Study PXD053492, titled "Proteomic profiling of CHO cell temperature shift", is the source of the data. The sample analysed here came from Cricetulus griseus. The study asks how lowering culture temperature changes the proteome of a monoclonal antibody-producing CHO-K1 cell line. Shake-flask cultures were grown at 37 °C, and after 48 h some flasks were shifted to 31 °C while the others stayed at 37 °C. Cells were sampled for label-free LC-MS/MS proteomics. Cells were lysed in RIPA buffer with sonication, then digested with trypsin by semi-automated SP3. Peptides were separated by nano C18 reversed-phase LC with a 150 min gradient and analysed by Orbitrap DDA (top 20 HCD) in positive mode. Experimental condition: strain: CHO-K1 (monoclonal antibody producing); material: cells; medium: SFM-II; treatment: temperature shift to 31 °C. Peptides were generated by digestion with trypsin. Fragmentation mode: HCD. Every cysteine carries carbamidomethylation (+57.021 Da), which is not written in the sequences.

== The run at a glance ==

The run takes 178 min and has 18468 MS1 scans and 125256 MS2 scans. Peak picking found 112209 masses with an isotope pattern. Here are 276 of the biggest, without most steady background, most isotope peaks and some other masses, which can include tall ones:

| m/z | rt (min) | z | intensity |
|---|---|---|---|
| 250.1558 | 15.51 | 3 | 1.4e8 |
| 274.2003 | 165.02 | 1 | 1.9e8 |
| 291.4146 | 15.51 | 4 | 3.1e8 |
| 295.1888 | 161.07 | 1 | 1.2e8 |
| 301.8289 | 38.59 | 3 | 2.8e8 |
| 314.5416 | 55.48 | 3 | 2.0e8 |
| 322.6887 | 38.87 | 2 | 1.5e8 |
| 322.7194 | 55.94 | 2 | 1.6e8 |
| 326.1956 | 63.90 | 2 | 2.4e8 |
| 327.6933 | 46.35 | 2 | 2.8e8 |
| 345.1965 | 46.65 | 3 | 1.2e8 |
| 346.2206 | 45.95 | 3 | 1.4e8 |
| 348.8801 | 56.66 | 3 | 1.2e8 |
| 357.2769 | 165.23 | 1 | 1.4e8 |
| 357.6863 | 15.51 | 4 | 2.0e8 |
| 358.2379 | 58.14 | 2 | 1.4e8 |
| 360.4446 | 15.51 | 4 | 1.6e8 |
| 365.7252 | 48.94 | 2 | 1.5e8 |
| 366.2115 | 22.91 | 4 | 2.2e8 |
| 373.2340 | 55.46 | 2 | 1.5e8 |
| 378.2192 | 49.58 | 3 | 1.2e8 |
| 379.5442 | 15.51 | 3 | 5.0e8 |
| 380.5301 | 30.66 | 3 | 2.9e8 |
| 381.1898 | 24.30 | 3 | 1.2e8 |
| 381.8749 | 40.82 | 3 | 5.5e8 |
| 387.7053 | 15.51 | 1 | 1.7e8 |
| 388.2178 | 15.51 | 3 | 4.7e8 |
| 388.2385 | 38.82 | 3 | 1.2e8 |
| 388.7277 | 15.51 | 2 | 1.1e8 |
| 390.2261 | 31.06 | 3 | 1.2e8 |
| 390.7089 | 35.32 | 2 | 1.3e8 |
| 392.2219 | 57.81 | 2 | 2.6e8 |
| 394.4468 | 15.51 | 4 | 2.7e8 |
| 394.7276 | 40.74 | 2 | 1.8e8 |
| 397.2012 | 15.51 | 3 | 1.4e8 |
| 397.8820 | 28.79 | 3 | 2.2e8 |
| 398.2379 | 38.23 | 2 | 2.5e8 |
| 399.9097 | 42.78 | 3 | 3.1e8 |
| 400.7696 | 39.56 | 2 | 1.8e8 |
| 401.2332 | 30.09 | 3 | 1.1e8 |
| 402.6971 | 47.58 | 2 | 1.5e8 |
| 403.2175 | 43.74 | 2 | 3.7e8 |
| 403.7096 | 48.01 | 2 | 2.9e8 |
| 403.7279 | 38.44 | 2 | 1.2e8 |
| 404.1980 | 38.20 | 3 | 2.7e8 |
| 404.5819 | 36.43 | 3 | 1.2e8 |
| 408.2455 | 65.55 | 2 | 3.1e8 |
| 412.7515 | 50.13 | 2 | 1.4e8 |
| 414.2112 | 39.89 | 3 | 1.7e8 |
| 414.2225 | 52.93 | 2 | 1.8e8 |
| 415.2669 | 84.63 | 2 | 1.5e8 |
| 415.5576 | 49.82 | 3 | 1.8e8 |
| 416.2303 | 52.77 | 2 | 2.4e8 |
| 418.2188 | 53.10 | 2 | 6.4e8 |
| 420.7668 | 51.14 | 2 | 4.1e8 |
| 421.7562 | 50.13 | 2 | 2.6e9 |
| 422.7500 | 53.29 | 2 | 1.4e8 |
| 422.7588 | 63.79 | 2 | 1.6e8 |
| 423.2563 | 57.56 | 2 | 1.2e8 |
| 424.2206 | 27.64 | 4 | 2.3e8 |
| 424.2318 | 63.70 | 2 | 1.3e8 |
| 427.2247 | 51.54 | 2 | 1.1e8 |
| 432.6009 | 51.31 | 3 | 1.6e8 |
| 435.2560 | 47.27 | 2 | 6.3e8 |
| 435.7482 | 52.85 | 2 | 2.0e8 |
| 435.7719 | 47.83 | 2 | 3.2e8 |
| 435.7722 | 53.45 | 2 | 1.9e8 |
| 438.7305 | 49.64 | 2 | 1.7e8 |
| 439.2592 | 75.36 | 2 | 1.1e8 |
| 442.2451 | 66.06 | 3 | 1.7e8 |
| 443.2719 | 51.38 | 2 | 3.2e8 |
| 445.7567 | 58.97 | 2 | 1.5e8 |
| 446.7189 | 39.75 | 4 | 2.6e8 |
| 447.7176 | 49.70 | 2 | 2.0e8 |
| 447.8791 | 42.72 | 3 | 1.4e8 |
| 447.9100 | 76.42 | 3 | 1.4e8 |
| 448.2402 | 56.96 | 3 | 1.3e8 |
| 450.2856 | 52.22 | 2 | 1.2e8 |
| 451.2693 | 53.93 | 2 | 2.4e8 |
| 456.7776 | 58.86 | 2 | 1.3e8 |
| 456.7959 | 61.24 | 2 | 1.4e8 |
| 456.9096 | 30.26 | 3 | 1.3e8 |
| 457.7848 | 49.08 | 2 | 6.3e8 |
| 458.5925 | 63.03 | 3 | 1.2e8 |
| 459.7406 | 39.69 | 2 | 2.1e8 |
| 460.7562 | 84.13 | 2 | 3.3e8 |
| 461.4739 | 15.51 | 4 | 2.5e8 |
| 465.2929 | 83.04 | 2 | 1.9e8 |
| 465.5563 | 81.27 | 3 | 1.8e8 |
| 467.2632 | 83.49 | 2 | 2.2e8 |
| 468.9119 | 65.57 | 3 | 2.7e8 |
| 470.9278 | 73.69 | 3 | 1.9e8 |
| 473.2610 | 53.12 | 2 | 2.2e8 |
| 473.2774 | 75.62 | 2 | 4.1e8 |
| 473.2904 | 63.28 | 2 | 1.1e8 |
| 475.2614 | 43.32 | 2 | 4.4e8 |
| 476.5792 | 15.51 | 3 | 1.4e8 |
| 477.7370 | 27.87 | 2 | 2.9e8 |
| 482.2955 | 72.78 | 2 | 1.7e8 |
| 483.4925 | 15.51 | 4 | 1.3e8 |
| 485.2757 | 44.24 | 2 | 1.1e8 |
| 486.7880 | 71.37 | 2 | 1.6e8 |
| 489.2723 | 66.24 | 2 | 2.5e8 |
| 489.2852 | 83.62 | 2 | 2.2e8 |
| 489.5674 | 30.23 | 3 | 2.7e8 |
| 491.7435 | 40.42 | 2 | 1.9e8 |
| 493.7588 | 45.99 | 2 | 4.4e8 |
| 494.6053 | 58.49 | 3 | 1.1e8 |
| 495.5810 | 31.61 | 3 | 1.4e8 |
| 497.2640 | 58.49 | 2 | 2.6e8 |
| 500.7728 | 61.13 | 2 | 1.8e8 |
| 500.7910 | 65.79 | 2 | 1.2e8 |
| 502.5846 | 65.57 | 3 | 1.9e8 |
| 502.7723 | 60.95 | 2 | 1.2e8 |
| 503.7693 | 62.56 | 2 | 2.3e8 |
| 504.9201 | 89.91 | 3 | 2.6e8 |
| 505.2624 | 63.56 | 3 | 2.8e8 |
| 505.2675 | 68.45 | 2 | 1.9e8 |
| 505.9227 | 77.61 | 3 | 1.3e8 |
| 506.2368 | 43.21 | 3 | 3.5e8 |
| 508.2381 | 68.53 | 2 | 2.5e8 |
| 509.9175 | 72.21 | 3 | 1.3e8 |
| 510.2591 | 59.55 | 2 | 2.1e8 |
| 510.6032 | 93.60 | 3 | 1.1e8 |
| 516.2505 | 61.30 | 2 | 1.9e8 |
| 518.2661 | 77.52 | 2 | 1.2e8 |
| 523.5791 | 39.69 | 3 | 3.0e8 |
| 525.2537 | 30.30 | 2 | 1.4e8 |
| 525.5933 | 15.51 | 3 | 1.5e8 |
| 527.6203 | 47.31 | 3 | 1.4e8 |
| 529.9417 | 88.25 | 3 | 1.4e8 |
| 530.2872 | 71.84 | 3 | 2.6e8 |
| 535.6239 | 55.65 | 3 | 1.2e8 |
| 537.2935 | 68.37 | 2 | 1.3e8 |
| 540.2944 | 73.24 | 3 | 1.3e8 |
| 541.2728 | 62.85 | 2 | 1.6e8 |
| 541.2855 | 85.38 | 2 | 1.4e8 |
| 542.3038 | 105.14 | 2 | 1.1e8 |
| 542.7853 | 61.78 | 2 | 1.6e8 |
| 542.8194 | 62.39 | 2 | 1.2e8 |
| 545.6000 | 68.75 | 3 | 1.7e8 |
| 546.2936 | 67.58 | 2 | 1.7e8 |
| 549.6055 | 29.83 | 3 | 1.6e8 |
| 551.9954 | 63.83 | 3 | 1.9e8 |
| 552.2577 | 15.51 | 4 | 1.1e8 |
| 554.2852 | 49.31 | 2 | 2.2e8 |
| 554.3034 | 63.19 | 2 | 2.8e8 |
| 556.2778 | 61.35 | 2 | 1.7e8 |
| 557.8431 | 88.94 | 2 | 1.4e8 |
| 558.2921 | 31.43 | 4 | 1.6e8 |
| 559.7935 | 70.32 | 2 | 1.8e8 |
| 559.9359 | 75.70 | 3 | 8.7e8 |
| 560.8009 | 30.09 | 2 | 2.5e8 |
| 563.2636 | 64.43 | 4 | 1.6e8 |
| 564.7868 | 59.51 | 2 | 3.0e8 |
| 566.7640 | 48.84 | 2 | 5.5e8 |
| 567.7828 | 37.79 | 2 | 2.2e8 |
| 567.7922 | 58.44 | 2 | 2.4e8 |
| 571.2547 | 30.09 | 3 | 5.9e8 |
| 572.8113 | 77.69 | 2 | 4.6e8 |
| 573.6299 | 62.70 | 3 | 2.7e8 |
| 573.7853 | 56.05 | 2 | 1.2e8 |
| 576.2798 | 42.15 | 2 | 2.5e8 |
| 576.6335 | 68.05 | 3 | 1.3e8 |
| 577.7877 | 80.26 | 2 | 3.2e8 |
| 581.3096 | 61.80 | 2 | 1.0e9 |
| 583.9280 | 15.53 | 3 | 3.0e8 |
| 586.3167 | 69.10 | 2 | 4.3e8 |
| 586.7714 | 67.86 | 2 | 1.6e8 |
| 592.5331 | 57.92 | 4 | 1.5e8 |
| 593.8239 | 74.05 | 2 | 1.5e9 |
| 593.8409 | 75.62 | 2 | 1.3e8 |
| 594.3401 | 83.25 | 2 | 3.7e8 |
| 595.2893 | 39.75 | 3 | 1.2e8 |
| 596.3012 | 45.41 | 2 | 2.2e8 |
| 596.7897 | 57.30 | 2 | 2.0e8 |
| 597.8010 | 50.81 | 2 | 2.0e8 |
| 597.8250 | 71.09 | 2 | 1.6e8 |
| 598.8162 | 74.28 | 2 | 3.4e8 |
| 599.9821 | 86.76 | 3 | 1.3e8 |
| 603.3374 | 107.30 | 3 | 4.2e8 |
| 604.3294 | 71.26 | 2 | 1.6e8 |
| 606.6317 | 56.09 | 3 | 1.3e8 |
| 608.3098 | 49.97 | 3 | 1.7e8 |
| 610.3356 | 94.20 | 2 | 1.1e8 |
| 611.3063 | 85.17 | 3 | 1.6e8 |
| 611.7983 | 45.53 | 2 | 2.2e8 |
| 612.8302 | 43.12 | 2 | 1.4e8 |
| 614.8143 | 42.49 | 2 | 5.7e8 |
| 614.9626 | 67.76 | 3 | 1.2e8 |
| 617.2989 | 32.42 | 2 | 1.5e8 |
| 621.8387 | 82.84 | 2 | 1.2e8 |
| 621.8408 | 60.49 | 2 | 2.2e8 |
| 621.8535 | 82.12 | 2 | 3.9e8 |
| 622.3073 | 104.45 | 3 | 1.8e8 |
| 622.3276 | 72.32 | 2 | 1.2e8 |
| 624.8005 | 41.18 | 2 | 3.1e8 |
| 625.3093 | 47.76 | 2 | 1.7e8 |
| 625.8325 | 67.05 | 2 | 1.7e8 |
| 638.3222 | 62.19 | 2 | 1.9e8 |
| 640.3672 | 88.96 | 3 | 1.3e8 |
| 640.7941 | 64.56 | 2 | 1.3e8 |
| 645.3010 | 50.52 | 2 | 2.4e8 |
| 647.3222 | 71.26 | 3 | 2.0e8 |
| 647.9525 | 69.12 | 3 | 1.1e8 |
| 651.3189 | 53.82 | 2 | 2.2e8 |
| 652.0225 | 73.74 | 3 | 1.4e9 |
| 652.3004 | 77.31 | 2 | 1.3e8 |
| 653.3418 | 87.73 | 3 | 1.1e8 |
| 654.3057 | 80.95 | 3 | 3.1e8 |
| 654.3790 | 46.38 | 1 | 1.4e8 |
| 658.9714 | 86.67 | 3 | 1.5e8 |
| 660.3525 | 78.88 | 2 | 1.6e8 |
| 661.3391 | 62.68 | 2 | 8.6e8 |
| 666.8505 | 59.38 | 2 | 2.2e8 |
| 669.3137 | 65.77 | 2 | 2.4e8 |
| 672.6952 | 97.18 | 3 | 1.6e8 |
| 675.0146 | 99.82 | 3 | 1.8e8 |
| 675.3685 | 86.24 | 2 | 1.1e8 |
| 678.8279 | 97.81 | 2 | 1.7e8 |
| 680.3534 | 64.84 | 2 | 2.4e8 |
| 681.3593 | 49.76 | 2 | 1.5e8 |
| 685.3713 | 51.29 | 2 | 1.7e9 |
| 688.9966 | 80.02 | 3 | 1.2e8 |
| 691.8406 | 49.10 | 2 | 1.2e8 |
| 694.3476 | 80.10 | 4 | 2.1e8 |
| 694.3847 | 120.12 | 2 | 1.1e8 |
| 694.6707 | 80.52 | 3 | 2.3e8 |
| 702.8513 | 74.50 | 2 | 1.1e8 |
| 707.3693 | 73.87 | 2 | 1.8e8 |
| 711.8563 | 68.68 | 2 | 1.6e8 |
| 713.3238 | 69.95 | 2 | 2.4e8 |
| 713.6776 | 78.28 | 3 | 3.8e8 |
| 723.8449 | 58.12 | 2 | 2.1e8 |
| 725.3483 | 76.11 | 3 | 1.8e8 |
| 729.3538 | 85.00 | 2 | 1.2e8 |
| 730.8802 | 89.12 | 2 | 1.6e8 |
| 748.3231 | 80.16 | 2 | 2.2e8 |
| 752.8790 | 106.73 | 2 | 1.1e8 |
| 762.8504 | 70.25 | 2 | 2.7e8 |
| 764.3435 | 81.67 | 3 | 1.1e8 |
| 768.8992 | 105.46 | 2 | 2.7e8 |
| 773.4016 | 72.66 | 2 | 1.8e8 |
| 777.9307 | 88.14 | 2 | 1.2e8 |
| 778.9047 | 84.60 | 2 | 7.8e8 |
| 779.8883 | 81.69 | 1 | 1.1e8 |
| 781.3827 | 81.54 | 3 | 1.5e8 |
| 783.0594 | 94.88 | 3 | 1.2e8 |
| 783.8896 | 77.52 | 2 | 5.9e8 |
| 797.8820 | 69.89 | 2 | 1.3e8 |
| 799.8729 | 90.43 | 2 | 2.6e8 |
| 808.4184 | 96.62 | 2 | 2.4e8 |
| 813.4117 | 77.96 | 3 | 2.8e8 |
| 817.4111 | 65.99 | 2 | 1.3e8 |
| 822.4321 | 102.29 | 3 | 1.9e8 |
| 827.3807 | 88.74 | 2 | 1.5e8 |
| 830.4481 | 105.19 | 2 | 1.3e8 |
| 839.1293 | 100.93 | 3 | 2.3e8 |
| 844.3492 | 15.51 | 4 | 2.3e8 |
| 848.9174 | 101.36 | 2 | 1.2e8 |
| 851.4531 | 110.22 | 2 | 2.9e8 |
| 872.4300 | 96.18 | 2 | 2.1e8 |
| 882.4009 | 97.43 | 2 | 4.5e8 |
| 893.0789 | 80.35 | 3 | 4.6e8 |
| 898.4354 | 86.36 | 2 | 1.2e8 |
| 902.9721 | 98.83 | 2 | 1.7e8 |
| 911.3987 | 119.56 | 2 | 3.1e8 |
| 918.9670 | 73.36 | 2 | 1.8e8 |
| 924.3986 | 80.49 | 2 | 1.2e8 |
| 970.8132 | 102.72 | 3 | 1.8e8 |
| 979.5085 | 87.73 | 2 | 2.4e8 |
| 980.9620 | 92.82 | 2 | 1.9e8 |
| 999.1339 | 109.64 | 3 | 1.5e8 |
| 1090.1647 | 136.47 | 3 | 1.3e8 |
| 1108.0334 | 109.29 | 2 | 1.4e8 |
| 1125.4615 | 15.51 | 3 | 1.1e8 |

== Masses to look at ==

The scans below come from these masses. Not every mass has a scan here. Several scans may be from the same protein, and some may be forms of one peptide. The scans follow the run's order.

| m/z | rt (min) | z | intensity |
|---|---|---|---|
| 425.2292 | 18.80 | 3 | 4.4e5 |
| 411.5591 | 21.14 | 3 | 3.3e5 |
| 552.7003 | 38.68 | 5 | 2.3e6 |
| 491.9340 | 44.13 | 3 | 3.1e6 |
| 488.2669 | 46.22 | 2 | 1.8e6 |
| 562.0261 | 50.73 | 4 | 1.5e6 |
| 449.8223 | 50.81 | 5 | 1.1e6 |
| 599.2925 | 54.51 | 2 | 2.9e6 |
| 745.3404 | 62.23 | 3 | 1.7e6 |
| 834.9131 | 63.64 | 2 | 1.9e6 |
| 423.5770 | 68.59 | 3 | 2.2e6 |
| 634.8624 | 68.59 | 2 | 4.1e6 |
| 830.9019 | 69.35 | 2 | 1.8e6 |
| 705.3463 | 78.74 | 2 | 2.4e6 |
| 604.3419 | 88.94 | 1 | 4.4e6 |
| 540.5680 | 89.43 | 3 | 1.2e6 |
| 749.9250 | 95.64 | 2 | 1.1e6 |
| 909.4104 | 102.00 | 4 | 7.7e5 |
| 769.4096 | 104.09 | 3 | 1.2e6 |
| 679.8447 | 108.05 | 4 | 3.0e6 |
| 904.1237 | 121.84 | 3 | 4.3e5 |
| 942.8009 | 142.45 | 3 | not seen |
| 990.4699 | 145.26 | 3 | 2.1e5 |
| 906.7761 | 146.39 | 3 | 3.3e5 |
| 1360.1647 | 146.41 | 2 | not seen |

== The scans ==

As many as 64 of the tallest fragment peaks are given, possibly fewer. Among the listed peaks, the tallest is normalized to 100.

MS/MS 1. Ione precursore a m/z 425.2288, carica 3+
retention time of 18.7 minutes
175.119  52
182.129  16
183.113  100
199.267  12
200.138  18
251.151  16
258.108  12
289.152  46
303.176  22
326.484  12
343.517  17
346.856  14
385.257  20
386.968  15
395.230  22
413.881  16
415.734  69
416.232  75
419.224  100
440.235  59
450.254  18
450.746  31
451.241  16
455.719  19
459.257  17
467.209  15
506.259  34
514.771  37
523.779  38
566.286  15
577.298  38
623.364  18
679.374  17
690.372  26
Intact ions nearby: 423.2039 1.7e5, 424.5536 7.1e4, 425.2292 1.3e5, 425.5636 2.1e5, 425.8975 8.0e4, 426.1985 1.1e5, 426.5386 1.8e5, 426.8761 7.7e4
Peptide candidates:
1. QVEQVLHHQR, 0.99
Peak identities:
175.119: y1
200.138: a2
251.151: int(LH)
258.108: int(EQ)
289.152: y4++
303.176: y2
395.230: y6++
419.224: parent-H2O+++
440.235: y3
450.746: y7-NH3++
459.257: y7++
514.771: y8-H2O++
523.779: y8++
566.286: b5-H2O
577.298: y4
679.374: b6-H2O
690.372: y5

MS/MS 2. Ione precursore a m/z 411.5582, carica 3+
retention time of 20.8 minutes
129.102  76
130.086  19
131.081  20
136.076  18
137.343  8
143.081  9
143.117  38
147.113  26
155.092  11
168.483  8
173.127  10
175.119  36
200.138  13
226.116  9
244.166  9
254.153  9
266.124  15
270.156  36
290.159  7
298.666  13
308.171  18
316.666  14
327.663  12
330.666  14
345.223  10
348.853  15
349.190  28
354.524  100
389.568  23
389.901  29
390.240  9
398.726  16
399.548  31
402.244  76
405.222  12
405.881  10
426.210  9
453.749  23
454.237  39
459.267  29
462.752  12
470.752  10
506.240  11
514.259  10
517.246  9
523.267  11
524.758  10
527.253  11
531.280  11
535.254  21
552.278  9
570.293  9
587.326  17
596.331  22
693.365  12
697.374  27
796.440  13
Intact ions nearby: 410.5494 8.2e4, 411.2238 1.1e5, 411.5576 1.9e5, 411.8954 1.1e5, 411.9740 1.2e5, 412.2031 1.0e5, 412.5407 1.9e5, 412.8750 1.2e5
Peptide candidates:
1. GLHQVTGHGGLR selected as M+1, 0.99
Peak identities:
143.117: a2
175.119: y1
270.156: y5++
290.159: b3-H2O
298.666: y6++
308.171: b3
345.223: y3
349.190: y7++
354.524: y10+++
398.726: y8++
402.244: y4
405.222: parent-H2O+++
453.749: y9-H2O++
454.237: y9-NH3++
462.752: y9++
531.280: y10++
596.331: y6
693.365: b7
697.374: y7
796.440: y8

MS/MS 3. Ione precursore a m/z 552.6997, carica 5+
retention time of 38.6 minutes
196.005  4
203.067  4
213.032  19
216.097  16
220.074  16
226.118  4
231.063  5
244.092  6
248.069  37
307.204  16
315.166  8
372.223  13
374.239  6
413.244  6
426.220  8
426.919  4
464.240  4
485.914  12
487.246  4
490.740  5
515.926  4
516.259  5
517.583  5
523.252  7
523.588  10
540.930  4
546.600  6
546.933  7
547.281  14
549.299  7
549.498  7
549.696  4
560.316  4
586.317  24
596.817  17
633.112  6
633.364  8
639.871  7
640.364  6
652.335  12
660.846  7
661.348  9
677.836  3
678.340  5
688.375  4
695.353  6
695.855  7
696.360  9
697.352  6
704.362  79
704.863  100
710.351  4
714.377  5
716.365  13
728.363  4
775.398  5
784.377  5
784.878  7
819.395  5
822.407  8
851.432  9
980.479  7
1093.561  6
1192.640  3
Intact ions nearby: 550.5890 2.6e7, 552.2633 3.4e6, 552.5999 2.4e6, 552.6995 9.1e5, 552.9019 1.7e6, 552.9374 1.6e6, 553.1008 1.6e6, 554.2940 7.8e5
Peptide candidates:
1. DDSVKPKPEEEVKPVKEPDIKPQK, 0.60
2. something unlisted, 0.40
Peak identities:
203.067: a2
231.063: b2
307.204: y5++
372.223: y3
413.244: y7++
426.919: y11+++
549.299: parent-NH3^5
549.498: parent-NH3^5 isotope
549.696: parent-NH3^5 2nd isotope
639.871: y11++
716.365: b19+++
Another precursor seems to contribute: SCSQVLEHQPDNIK, charge 3, m/z 552.26; its peaks: b2 248.069, y3 374.239, y5 586.317, y6 714.377, y7 851.432, y8 980.479, y9 1093.561

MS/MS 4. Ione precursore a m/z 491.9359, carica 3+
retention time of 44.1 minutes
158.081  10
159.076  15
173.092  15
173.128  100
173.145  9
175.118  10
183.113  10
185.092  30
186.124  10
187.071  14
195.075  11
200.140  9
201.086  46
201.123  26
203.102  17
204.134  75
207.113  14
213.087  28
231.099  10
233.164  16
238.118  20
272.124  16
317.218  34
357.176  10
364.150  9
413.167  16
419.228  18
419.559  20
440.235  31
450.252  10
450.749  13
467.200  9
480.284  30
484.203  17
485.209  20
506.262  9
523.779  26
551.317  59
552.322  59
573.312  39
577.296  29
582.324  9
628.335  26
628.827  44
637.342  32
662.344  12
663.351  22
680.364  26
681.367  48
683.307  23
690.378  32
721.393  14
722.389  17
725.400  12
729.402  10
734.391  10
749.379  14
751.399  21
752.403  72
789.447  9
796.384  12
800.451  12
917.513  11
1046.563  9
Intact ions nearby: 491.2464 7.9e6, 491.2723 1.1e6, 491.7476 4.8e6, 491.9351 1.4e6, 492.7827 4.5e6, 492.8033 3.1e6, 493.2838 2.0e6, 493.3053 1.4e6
Compared with scan 1, the neutral mass is about 200.12 Da heavier. Recurring here: scan 1's y1, y3, y4, y5 and y8++.
Peptide candidates:
1. SLQVEQVLHHQR, 0.99
Peak identities:
173.128: a2
175.118: y1
183.113: b2-H2O
201.123: b2
357.176: int(QVE)
440.235: y3
523.779: y8++
573.312: y9++
577.296: y4
628.335: y10-H2O++
628.827: y10-NH3++
637.342: y10++
690.378: y5
789.447: y6
917.513: y7

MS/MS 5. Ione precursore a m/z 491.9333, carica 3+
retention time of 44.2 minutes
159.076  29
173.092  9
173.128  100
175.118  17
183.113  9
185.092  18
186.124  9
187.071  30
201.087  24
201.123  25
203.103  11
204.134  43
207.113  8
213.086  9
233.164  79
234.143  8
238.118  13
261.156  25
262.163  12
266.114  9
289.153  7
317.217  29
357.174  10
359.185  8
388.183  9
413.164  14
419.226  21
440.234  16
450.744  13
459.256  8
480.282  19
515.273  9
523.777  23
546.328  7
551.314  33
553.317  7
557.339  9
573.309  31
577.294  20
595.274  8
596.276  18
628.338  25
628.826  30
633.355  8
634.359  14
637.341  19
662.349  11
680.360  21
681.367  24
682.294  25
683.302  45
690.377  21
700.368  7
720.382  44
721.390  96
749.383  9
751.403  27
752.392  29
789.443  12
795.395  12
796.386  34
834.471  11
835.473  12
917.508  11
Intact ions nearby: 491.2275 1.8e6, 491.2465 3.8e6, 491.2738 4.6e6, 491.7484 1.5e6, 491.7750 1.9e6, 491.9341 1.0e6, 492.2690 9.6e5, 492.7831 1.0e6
Same precursor as scan 4 and at about the same time. Recurring here: that scan's y3, y4, y5, y6, y7, y8++, y9++ and y10++.
Peptide candidates:
1. SLQVEQVLHHQR, 0.99
Peak identities:
173.128: a2
175.118: y1
183.113: b2-H2O
201.123: b2
289.153: y4++
357.174: int(QVE)
440.234: y3
450.744: y7-NH3++
459.256: y7++
523.777: y8++
573.309: y9++
577.294: y4
628.338: y10-H2O++
628.826: y10-NH3++
637.341: y10++
690.377: y5
789.443: y6
917.508: y7

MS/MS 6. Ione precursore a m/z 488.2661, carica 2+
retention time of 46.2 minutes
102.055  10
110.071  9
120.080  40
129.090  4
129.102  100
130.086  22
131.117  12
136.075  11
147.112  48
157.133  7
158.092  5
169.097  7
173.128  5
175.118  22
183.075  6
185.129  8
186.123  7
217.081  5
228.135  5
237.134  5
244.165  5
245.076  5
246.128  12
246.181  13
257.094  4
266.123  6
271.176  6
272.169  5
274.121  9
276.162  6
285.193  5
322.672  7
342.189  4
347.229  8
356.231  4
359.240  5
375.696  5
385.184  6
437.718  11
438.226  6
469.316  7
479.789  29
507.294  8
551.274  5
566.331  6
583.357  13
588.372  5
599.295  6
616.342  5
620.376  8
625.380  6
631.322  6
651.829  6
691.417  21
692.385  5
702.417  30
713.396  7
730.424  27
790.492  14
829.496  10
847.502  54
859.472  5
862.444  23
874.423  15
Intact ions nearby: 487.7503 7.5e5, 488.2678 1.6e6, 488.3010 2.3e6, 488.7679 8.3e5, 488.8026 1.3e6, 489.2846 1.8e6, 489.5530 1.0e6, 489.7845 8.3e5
Peptide candidates:
1. LCNQLSIK, 0.85
2. something unlisted, 0.15
Peak identities:
129.102: y1-H2O
130.086: y1-NH3
147.112: y1
246.128: a2
274.121: b2
347.229: y3
588.372: y5
702.417: y6
862.444: y7
Another precursor seems to contribute: KGVAINFVK, charge 2, m/z 488.30; its peaks: b2 186.123, y2 246.181, b3 285.193, b4 356.231, b5 469.316, y4 507.294, b6 583.357, y5 620.376, y6 691.417, b7 730.424, b8 829.496, y8 847.502

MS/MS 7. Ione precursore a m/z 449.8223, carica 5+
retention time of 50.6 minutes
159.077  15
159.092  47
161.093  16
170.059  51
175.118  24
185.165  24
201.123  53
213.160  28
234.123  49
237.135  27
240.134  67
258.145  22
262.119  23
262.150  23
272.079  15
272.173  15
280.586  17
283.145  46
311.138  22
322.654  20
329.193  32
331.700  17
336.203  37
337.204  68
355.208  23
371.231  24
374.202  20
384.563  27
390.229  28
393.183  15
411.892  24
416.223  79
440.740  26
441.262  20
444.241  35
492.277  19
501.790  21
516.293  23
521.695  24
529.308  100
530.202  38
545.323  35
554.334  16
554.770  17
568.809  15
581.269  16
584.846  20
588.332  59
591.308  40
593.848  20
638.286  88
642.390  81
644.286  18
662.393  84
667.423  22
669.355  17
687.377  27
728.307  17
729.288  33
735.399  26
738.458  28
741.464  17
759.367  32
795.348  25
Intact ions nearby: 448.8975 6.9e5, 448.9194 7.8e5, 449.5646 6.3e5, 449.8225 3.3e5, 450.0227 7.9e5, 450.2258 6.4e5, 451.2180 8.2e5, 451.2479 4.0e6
Peptide candidates:
1. WLHCMTDDPPTTKPPIAHK, 0.90
Peak identities:
159.092: immonium W
272.173: a2
331.700: y6++
355.208: y3
530.202: b8++
545.323: y10++
584.846: y11-H2O++
593.848: y11++
662.393: y6

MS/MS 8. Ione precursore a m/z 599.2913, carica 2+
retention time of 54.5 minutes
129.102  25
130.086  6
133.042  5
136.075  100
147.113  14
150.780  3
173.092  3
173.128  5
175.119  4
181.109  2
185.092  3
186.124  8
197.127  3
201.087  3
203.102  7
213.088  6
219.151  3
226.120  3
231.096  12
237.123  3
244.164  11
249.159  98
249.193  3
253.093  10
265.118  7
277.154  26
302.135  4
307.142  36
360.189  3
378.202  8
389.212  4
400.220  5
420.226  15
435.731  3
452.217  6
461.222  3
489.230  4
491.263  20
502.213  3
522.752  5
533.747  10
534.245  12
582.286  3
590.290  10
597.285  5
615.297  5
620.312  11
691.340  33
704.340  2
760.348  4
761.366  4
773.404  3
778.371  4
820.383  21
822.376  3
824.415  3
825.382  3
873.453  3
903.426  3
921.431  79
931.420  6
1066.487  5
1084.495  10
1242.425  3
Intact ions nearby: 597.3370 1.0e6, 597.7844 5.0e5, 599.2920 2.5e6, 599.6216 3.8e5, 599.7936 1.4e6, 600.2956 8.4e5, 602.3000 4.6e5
Peptide candidates:
1. LYTEAEALCK, 0.99
Peak identities:
129.102: y1-H2O
130.086: y1-NH3
133.042: immonium C(cam)
136.075: immonium Y
147.113: y1
173.092: int(EA-CO)
201.087: int(EA)
203.102: int(TE-CO)
213.088: int(TE-H2O)
231.096: int(TE)
237.123: int(YT-CO)
249.159: a2
265.118: int(YT)
277.154: b2
302.135: int(TEA)
307.142: y2
360.189: b3-H2O
378.202: b3
420.226: y3
452.217: y8-H2O++
461.222: y8++
489.230: b4-H2O
491.263: y4
533.747: y9-H2O++
534.245: y9-H2O++ isotope
590.290: parent-H2O++
691.340: y6
760.348: b7-H2O
820.383: y7
903.426: y8-H2O
921.431: y8
1066.487: y9-H2O
1084.495: y9

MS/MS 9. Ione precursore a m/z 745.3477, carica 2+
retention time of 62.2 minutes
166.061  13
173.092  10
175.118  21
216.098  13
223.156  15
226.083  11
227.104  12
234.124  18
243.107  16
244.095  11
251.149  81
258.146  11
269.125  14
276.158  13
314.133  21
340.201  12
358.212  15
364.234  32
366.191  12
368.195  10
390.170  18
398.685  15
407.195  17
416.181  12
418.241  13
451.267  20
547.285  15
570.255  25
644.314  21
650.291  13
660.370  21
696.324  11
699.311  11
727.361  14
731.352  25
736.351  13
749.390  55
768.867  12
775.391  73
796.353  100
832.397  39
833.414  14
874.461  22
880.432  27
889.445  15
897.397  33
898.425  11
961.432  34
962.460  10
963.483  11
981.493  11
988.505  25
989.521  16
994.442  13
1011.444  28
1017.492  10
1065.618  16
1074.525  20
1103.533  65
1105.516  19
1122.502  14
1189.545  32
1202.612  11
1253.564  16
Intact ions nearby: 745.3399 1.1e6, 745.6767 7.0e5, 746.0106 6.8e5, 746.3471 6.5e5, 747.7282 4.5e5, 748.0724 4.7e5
Peptide candidates:
1. TAQDLETSPAWDR, 0.99
Peak identities:
173.092: b2
175.118: y1
416.181: b4
644.314: y5
650.291: y11-H2O++
731.352: y6
736.351: parent-H2O++
832.397: y7
961.432: y8
1074.525: y9
1189.545: y10
Another precursor seems to contribute: LHISPSNMTNQNTPEYMEK, charge 3, m/z 745.34; its peaks: b2 251.149, b3 364.234, y3 407.195, b4 451.267, y4 570.255, b7 749.390, y6 796.353, b8 880.432, y7 897.397, y8 1011.444

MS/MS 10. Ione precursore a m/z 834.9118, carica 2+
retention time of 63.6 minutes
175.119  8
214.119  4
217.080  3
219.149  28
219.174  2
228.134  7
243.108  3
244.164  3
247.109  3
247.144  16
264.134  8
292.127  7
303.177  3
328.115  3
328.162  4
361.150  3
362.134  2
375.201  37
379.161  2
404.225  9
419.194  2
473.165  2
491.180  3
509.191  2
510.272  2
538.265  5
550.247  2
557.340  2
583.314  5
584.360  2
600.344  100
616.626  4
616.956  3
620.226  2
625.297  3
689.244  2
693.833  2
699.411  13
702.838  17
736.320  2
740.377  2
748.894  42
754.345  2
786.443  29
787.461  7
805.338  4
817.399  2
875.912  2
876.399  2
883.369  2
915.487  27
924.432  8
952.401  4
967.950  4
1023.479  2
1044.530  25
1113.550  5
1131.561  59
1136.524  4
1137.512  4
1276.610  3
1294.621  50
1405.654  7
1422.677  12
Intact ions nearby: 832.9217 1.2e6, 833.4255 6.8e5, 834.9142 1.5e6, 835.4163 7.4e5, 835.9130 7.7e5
Peptide candidates:
1. FVQYSEESVPVTQR, 0.99
Peak identities:
175.119: y1
217.080: int(SE)
219.149: a2
228.134: int(VQ)
247.144: b2
264.134: int(QY-CO)
292.127: int(QY)
303.177: y2
361.150: int(QYS-H2O)
375.201: b3
379.161: int(QYS)
404.225: y3
510.272: a4
538.265: b4
583.314: y5-NH3
600.344: y5
625.297: b5
699.411: y6
702.838: y12-H2O++
754.345: b6
786.443: y7
915.487: y8
952.401: b8-H2O
1044.530: y9
1113.550: y10-H2O
1131.561: y10
1276.610: y11-H2O
1294.621: y11
1405.654: y12-NH3
1422.677: y12

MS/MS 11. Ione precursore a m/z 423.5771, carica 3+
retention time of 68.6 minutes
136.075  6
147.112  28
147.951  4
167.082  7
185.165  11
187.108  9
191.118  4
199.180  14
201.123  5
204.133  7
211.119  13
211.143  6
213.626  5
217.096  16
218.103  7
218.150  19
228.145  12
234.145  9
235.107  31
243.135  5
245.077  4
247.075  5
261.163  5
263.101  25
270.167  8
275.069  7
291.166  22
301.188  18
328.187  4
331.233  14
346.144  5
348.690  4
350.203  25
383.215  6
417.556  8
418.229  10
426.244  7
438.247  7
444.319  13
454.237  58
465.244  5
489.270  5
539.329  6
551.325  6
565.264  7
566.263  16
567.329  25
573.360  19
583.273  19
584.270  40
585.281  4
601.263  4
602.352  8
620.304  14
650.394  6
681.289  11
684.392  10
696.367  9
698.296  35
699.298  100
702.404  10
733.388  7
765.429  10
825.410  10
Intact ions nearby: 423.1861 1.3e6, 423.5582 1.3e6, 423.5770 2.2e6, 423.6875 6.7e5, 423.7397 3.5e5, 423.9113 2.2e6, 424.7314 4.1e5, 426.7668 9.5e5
Peptide candidates:
1. ARPELEELLAK, 0.99
Peak identities:
147.112: y1
201.123: y2-NH3
211.119: b2-NH3
218.150: y2
228.145: b2
331.233: y3
348.690: b6++
426.244: a4
444.319: y4
454.237: b4
539.329: a5
567.329: b5
573.360: y5
684.392: y6-H2O
696.367: b6
702.404: y6
825.410: b7

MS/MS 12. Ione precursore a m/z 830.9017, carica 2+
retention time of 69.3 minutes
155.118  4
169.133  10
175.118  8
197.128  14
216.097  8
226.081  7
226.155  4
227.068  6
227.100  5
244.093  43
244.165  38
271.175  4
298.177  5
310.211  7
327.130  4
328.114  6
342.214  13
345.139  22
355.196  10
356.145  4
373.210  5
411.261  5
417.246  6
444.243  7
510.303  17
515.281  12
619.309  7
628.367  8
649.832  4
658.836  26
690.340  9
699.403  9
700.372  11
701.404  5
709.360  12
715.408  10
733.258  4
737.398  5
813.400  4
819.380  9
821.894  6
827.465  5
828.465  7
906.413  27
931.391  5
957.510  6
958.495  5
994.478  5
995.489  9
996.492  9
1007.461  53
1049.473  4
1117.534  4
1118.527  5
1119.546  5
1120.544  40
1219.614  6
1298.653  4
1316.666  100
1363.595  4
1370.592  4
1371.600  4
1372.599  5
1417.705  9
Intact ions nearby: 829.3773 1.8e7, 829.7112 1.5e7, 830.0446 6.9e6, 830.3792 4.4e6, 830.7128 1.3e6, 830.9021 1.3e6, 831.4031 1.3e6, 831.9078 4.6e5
Peptide candidates:
1. NETPVLTSEASDLER, 0.99
Peak identities:
169.133: int(PV-CO)
175.118: y1
197.128: int(PV)
216.097: a2
226.081: b2-H2O
227.068: b2-NH3
244.093: b2
298.177: int(TPV)
310.211: int(PVL)
327.130: b3-H2O
328.114: b3-NH3
345.139: b3
411.261: int(TPVL)
417.246: y3
649.832: y12-H2O++
658.836: y12++
690.340: y6
709.360: y13++
819.380: y7
821.894: parent-H2O++
906.413: y8
1007.461: y9
1120.544: y10
1219.614: y11
1298.653: y12-H2O
1316.666: y12
1417.705: y13

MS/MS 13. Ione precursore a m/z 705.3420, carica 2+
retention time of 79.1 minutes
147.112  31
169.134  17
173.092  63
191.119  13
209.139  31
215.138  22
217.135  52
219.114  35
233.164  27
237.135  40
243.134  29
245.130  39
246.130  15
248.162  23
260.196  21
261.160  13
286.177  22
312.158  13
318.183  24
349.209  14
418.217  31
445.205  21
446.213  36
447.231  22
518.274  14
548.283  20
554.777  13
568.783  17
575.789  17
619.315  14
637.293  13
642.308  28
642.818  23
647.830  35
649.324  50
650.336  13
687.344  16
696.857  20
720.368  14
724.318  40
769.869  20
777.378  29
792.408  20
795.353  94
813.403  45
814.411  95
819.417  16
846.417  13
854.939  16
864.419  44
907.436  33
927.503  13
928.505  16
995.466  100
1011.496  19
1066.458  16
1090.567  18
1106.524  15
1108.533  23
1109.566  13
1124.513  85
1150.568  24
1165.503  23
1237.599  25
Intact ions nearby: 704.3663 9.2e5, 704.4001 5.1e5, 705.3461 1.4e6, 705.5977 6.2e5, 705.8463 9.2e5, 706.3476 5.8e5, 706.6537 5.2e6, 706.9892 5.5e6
Peptide candidates:
1. TAIESIASEMETK, 0.99
Peak identities:
147.112: y1
173.092: b2
248.162: y2
286.177: b3
446.213: y8-NH3++
637.293: y5
724.318: y6
795.353: y7
995.466: y9
1124.513: y10
1237.599: y11

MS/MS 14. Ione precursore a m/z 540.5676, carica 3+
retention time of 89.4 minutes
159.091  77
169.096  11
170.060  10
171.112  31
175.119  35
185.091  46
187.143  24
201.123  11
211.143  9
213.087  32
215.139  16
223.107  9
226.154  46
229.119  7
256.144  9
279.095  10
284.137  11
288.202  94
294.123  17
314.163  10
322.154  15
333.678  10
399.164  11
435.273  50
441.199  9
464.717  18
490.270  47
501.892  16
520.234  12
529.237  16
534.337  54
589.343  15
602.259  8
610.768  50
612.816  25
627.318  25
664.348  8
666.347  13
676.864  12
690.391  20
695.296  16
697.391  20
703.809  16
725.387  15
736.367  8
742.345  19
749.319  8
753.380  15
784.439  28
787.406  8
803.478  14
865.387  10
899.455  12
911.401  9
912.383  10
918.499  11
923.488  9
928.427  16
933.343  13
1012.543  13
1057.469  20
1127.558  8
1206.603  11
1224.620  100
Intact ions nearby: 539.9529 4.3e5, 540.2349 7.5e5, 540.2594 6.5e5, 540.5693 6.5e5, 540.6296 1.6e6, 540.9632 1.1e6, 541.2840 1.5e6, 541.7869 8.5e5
Peptide candidates:
1. DPWYEWDHSDLR selected as M+1, 0.99
Peak identities:
159.091: immonium W
175.119: y1
185.091: a2
201.123: int(DL-CO)
213.087: b2
229.119: int(DL)
256.144: int(PW-CO)
284.137: int(PW)
288.202: y2
314.163: y5++
399.164: b3
464.717: y7++
501.892: y11+++
520.234: y8-H2O++
529.237: y8++
602.259: y9-NH3++
610.768: y9++
627.318: y5
695.296: y10-NH3++
703.809: y10++
742.345: y6
911.401: y7-NH3
928.427: y7
1057.469: y8

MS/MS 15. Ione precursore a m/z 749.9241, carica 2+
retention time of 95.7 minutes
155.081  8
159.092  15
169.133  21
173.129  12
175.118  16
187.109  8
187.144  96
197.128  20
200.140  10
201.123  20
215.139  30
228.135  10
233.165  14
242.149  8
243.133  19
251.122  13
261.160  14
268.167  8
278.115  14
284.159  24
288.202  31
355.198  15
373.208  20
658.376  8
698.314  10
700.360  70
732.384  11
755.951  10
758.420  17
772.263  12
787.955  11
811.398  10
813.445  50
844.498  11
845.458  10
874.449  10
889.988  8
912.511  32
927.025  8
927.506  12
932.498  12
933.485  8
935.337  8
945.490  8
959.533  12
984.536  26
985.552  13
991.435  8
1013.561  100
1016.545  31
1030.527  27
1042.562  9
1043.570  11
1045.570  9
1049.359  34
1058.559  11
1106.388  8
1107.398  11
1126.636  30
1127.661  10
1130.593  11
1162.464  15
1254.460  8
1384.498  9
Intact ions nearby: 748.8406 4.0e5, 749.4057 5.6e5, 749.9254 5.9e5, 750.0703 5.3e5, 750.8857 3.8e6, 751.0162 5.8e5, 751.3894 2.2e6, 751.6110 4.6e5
Peptide candidates:
1. LSTAITVLPLEEGR, 0.99
Peak identities:
173.129: a2
175.118: y1
201.123: b2
284.159: b3-H2O
355.198: b4-H2O
373.208: b4
700.360: y6
813.445: y7
912.511: y8
1013.561: y9
1126.636: y10

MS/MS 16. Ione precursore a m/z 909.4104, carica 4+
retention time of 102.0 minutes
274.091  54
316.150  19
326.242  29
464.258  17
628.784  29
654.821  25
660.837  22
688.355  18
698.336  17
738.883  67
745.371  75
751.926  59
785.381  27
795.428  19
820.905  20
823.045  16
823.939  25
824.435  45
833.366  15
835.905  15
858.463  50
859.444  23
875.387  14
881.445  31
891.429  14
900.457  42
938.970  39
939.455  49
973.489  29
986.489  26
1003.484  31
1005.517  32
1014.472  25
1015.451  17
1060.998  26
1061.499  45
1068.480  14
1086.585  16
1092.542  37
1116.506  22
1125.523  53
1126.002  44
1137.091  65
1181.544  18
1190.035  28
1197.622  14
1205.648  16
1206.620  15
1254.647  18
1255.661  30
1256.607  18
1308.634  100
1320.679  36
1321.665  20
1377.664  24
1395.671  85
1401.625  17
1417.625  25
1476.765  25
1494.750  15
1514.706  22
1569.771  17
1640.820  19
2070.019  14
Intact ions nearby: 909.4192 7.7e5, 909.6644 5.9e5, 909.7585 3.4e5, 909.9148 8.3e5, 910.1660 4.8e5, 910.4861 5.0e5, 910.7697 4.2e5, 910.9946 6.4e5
Peptide candidates:
1. ISEKPGASEDNQEEDEDDGLGVDLSFIGSHAFAR, 0.99
Peak identities:
316.150: int(DLS)
464.258: y4
628.784: b12++
660.837: y12++
688.355: y6
738.883: y14++
745.371: y7
795.428: y15++
823.939: y16++
824.435: y16++ isotope
858.463: y8
881.445: y17++
938.970: y18++
1003.484: y19++
1005.517: y9
1014.472: b10
1060.998: y20++
1061.499: y20++ isotope
1092.542: y10
1116.506: y21-H2O++
1125.523: y21++
1181.544: y22-NH3++
1190.035: y22++
1205.648: y11
1320.679: y12
1476.765: y14

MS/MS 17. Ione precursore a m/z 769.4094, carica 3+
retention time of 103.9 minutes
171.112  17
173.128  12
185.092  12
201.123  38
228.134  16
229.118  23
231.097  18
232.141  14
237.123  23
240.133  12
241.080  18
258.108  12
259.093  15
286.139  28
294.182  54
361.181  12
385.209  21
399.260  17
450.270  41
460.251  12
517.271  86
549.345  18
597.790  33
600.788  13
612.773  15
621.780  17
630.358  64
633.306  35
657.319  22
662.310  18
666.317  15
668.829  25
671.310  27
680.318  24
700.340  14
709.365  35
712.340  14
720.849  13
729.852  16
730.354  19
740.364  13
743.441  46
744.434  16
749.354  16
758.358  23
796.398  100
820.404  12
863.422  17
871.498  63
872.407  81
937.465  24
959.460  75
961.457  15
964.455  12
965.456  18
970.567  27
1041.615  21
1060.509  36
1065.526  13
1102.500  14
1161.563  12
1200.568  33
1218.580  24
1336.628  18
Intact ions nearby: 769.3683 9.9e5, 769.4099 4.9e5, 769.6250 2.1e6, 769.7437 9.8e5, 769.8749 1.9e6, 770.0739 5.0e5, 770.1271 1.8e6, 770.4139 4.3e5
Peptide candidates:
1. EVSSVHQAVQEAAVQLLGVEGR, 0.99
Peak identities:
201.123: a2
229.118: b2
232.141: y2
286.139: int(GVE)
361.181: y3
460.251: y4
517.271: y5
597.790: b11++
630.358: y6
633.306: b12++
668.829: b13++
709.365: b14-H2O++
743.441: y7
749.354: b7-H2O
820.404: b8-H2O
871.498: y8
937.465: b9
970.567: y9
1041.615: y10
1065.526: b10
1336.628: b13

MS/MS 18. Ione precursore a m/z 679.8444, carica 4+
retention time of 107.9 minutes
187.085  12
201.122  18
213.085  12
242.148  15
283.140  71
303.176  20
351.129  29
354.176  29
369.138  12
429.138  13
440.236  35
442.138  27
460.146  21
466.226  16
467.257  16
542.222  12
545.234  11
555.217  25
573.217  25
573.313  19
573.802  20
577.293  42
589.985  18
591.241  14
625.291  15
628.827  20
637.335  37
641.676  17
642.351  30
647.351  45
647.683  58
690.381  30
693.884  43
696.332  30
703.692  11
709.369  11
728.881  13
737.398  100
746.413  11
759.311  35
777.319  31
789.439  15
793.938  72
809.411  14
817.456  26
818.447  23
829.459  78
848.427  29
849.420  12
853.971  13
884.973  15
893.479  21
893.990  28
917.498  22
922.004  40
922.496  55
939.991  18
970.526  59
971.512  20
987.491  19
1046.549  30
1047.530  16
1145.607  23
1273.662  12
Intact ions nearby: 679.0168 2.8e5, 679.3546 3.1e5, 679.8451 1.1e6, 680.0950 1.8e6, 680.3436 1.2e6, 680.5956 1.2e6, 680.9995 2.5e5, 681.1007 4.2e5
Compared with scan 4, this peptide measures about 1242.56 Da heavier. Shared peaks include scan 4's y3, y4, y5, y6, y7, y9++ and y10++.
Peptide candidates:
1. ETCSLWPGQALSLQVEQVLHHQR, 0.99
Peak identities:
201.122: int(SL)
213.085: b2-H2O
242.148: int(LQ)
283.140: int(PGQ)
303.176: y2
354.176: int(PGQA)
440.236: y3
460.146: b4-H2O
467.257: int(PGQAL)
573.313: y9++
577.293: y4
591.241: b5
628.827: y10-NH3++
637.335: y10++
647.351: y17+++
647.683: y17+++ isotope
690.381: y5
693.884: y11++
709.369: y18+++
728.881: y12-NH3++
737.398: y12++
759.311: b6-H2O
777.319: b6
789.439: y6
793.938: y13++
829.459: y14++
884.973: y15-NH3++
893.479: y15++
917.498: y7
922.004: y16++
970.526: y17++
1046.549: y8
1145.607: y9
1273.662: y10

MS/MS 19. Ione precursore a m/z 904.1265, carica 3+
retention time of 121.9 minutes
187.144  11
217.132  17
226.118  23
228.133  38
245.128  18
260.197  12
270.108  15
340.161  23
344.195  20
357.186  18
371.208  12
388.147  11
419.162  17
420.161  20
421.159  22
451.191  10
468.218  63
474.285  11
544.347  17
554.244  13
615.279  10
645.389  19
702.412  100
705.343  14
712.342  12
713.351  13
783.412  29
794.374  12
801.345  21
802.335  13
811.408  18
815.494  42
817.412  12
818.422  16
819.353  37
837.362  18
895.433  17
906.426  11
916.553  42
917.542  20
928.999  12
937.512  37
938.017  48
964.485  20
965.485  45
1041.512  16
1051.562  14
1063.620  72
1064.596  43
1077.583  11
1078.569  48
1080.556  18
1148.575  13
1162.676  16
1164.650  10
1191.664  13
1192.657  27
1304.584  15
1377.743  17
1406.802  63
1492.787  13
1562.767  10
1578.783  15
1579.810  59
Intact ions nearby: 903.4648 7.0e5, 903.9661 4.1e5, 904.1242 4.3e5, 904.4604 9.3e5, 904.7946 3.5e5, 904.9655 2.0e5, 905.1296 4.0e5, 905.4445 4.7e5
Peptide candidates:
1. GTEFDSSLPQNQPFVFTLGTGQVIK, 0.90
Peak identities:
260.197: y2
270.108: b3-H2O
340.161: int(PQN)
344.195: int(PFV)
468.218: int(PQNQ)
544.347: y5
645.389: y6
702.412: y7
712.342: int(PQNQPF)
815.494: y8
819.353: b8-H2O
837.362: b8
916.553: y9
928.999: y17-NH3++
937.512: y17++
938.017: y17++ isotope
1063.620: y10
1162.676: y11
1304.584: b12
1406.802: y13

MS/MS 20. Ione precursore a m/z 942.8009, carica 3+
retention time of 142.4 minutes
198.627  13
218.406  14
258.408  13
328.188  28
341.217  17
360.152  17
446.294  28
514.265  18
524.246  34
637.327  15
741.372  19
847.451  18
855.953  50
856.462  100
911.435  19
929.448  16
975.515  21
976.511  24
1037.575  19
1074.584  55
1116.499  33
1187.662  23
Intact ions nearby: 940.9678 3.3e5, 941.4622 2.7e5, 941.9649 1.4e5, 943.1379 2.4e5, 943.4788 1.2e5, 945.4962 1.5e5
Peptide candidates:
1. VLDWPFDDGAPPSNQIVDDWLSLVK, 0.90
Peak identities:
328.188: b3
341.217: int(QIV)
360.152: int(PFD)
446.294: y4
514.265: b4
524.246: int(PPSNQ)
637.327: int(PPSNQI)
847.451: y15-NH3++
855.953: y15++
856.462: y15++ isotope
975.515: y8
976.511: y8 isotope
1074.584: y9
1116.499: b10
1187.662: y10

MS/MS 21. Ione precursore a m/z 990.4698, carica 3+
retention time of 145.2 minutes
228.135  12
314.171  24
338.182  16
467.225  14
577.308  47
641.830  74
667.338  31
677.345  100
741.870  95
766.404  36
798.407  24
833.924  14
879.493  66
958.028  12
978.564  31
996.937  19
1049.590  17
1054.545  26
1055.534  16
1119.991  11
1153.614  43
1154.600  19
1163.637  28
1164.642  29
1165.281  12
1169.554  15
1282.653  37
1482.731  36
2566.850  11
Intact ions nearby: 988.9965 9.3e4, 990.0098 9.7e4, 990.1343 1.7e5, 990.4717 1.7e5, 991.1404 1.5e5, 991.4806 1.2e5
Peptide candidates:
1. ISYYDELCTSMAEELNAVIVSIEYR selected as M+1, 0.90
Peak identities:
338.182: y2
467.225: y3
667.338: y5
766.404: y6
879.493: y7
978.564: y8
1049.590: y9
1163.637: y10
1164.642: y10 isotope

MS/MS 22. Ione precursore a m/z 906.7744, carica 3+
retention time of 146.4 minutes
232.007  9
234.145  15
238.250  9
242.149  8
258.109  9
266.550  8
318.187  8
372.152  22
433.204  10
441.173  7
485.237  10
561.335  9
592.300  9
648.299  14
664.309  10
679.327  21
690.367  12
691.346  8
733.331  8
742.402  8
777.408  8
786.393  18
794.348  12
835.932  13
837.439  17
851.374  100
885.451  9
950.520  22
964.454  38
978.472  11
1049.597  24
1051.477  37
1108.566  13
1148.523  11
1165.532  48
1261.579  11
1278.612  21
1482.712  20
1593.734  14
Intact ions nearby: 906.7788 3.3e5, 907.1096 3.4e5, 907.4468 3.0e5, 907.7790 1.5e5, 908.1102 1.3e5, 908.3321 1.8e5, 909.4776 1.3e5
Peptide candidates:
1. NAADLYFSLLQGFINSLGDSTQESK, 0.99
Peak identities:
234.145: y2
242.149: int(LQ)
258.109: int(QE)
372.152: b4
485.237: b5
592.300: y5
648.299: b6
679.327: y6
733.331: y14-NH3++
794.348: y7
851.374: y8
964.454: y9
978.472: b9-NH3
1051.477: y10
1108.566: b10
1148.523: y11-NH3
1165.532: y11
1261.579: y12-NH3
1278.612: y12
1482.712: y14
1593.734: y15-NH3

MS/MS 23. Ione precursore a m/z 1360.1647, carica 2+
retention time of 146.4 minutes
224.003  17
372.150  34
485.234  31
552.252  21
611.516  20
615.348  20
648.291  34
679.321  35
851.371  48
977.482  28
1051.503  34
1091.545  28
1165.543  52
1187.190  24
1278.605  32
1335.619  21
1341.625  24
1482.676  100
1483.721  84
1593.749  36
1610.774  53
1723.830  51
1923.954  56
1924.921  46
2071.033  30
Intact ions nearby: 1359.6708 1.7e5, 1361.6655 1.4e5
Peptide candidates:
1. NAADLYFSLLQGFINSLGDSTQESK selected as M+1, 0.90
Peak identities:
372.150: b4
485.234: b5
648.291: b6
679.321: y6
851.371: y8
977.482: b9-H2O
1051.503: y10
1091.545: b10-NH3
1165.543: y11
1278.605: y12
1593.749: y15-NH3
1610.774: y15
1723.830: y16
1923.954: y18
2071.033: y19

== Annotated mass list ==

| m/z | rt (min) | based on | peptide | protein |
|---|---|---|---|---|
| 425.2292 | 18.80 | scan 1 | QVEQVLHHQR | Srm |
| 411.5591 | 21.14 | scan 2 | GLHQVTGHGGLR selected as M+1 | Ndufa12 |
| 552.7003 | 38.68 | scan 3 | DDSVKPKPEEEVKPVKEPDIKPQK (uncertain) | Brox, if the peptide is right |
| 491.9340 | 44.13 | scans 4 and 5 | SLQVEQVLHHQR | Srm |
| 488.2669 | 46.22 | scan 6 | LCNQLSIK | Mrpl48 |
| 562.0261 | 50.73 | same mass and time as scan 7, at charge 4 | WLHCMTDDPPTTKPPIAHK | Ndufa12 |
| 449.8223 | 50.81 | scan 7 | WLHCMTDDPPTTKPPIAHK | Ndufa12 |
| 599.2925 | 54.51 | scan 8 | LYTEAEALCK | Brox |
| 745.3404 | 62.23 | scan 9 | TAQDLETSPAWDR | Sec16a |
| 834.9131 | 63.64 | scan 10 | FVQYSEESVPVTQR | Smim26 |
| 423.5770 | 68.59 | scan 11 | ARPELEELLAK | Mrpl48 |
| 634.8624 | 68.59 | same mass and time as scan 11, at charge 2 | ARPELEELLAK | Mrpl48 |
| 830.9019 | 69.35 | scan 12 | NETPVLTSEASDLER | Smim26 |
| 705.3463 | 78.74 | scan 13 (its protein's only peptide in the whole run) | TAIESIASEMETK | Pwwp3b (rests on one peptide) |
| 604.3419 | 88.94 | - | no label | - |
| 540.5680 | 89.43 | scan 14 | DPWYEWDHSDLR selected as M+1 | Ndufb8 |
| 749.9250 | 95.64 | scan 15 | LSTAITVLPLEEGR | Phldb1 |
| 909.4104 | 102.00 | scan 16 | ISEKPGASEDNQEEDEDDGLGVDLSFIGSHAFAR | Ganglioside-induced differentiation-associated protein 2 (A0A061ILA6) |
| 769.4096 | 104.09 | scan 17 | EVSSVHQAVQEAAVQLLGVEGR | Phenylalanine--tRNA ligase, mitochondrial (G3GZ27) |
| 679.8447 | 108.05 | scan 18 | ETCSLWPGQALSLQVEQVLHHQR | Srm |
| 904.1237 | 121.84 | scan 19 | GTEFDSSLPQNQPFVFTLGTGQVIK | Fkbp2 |
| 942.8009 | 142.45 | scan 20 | VLDWPFDDGAPPSNQIVDDWLSLVK | a variant or close relative of Ptp4a2 |
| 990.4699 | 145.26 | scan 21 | ISYYDELCTSMAEELNAVIVSIEYR selected as M+1 | Nceh1 |
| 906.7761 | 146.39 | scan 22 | NAADLYFSLLQGFINSLGDSTQESK | Brox |
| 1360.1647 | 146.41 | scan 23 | NAADLYFSLLQGFINSLGDSTQESK selected as M+1 | Brox |

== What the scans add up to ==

- Scans 1, 4, 5 and 18: 3 peptides of Spermidine synthase (Srm, A0A8C2M5T6). These scans cover residues 23-45 of its 302 residues.
- Scans 2 and 7: 2 peptides of NADH dehydrogenase [ubiquinone] 1 alpha subcomplex subunit 12 (Ndufa12, A0A8C2N3G4). These scans cover residues 14-25 and 93-111 of its 149 residues.
- Scans 6 and 11: 2 peptides of Large ribosomal subunit protein mL48 (Mrpl48, G3I9W5). These scans cover residues 113-120 and 200-210 of its 212 residues.
- Scans 8, 22 and 23: 2 peptides of BRO1 domain-containing protein BROX (Brox, A0A8C2QPJ1). These scans cover residues 59-83 and 280-289 of its 411 residues. Scan 3 may belong here too.
- Scans 10 and 12: 2 peptides of Small integral membrane protein 26 (Smim26, G3GVW0). These scans cover residues 60-74 and 88-101 of its 117 residues.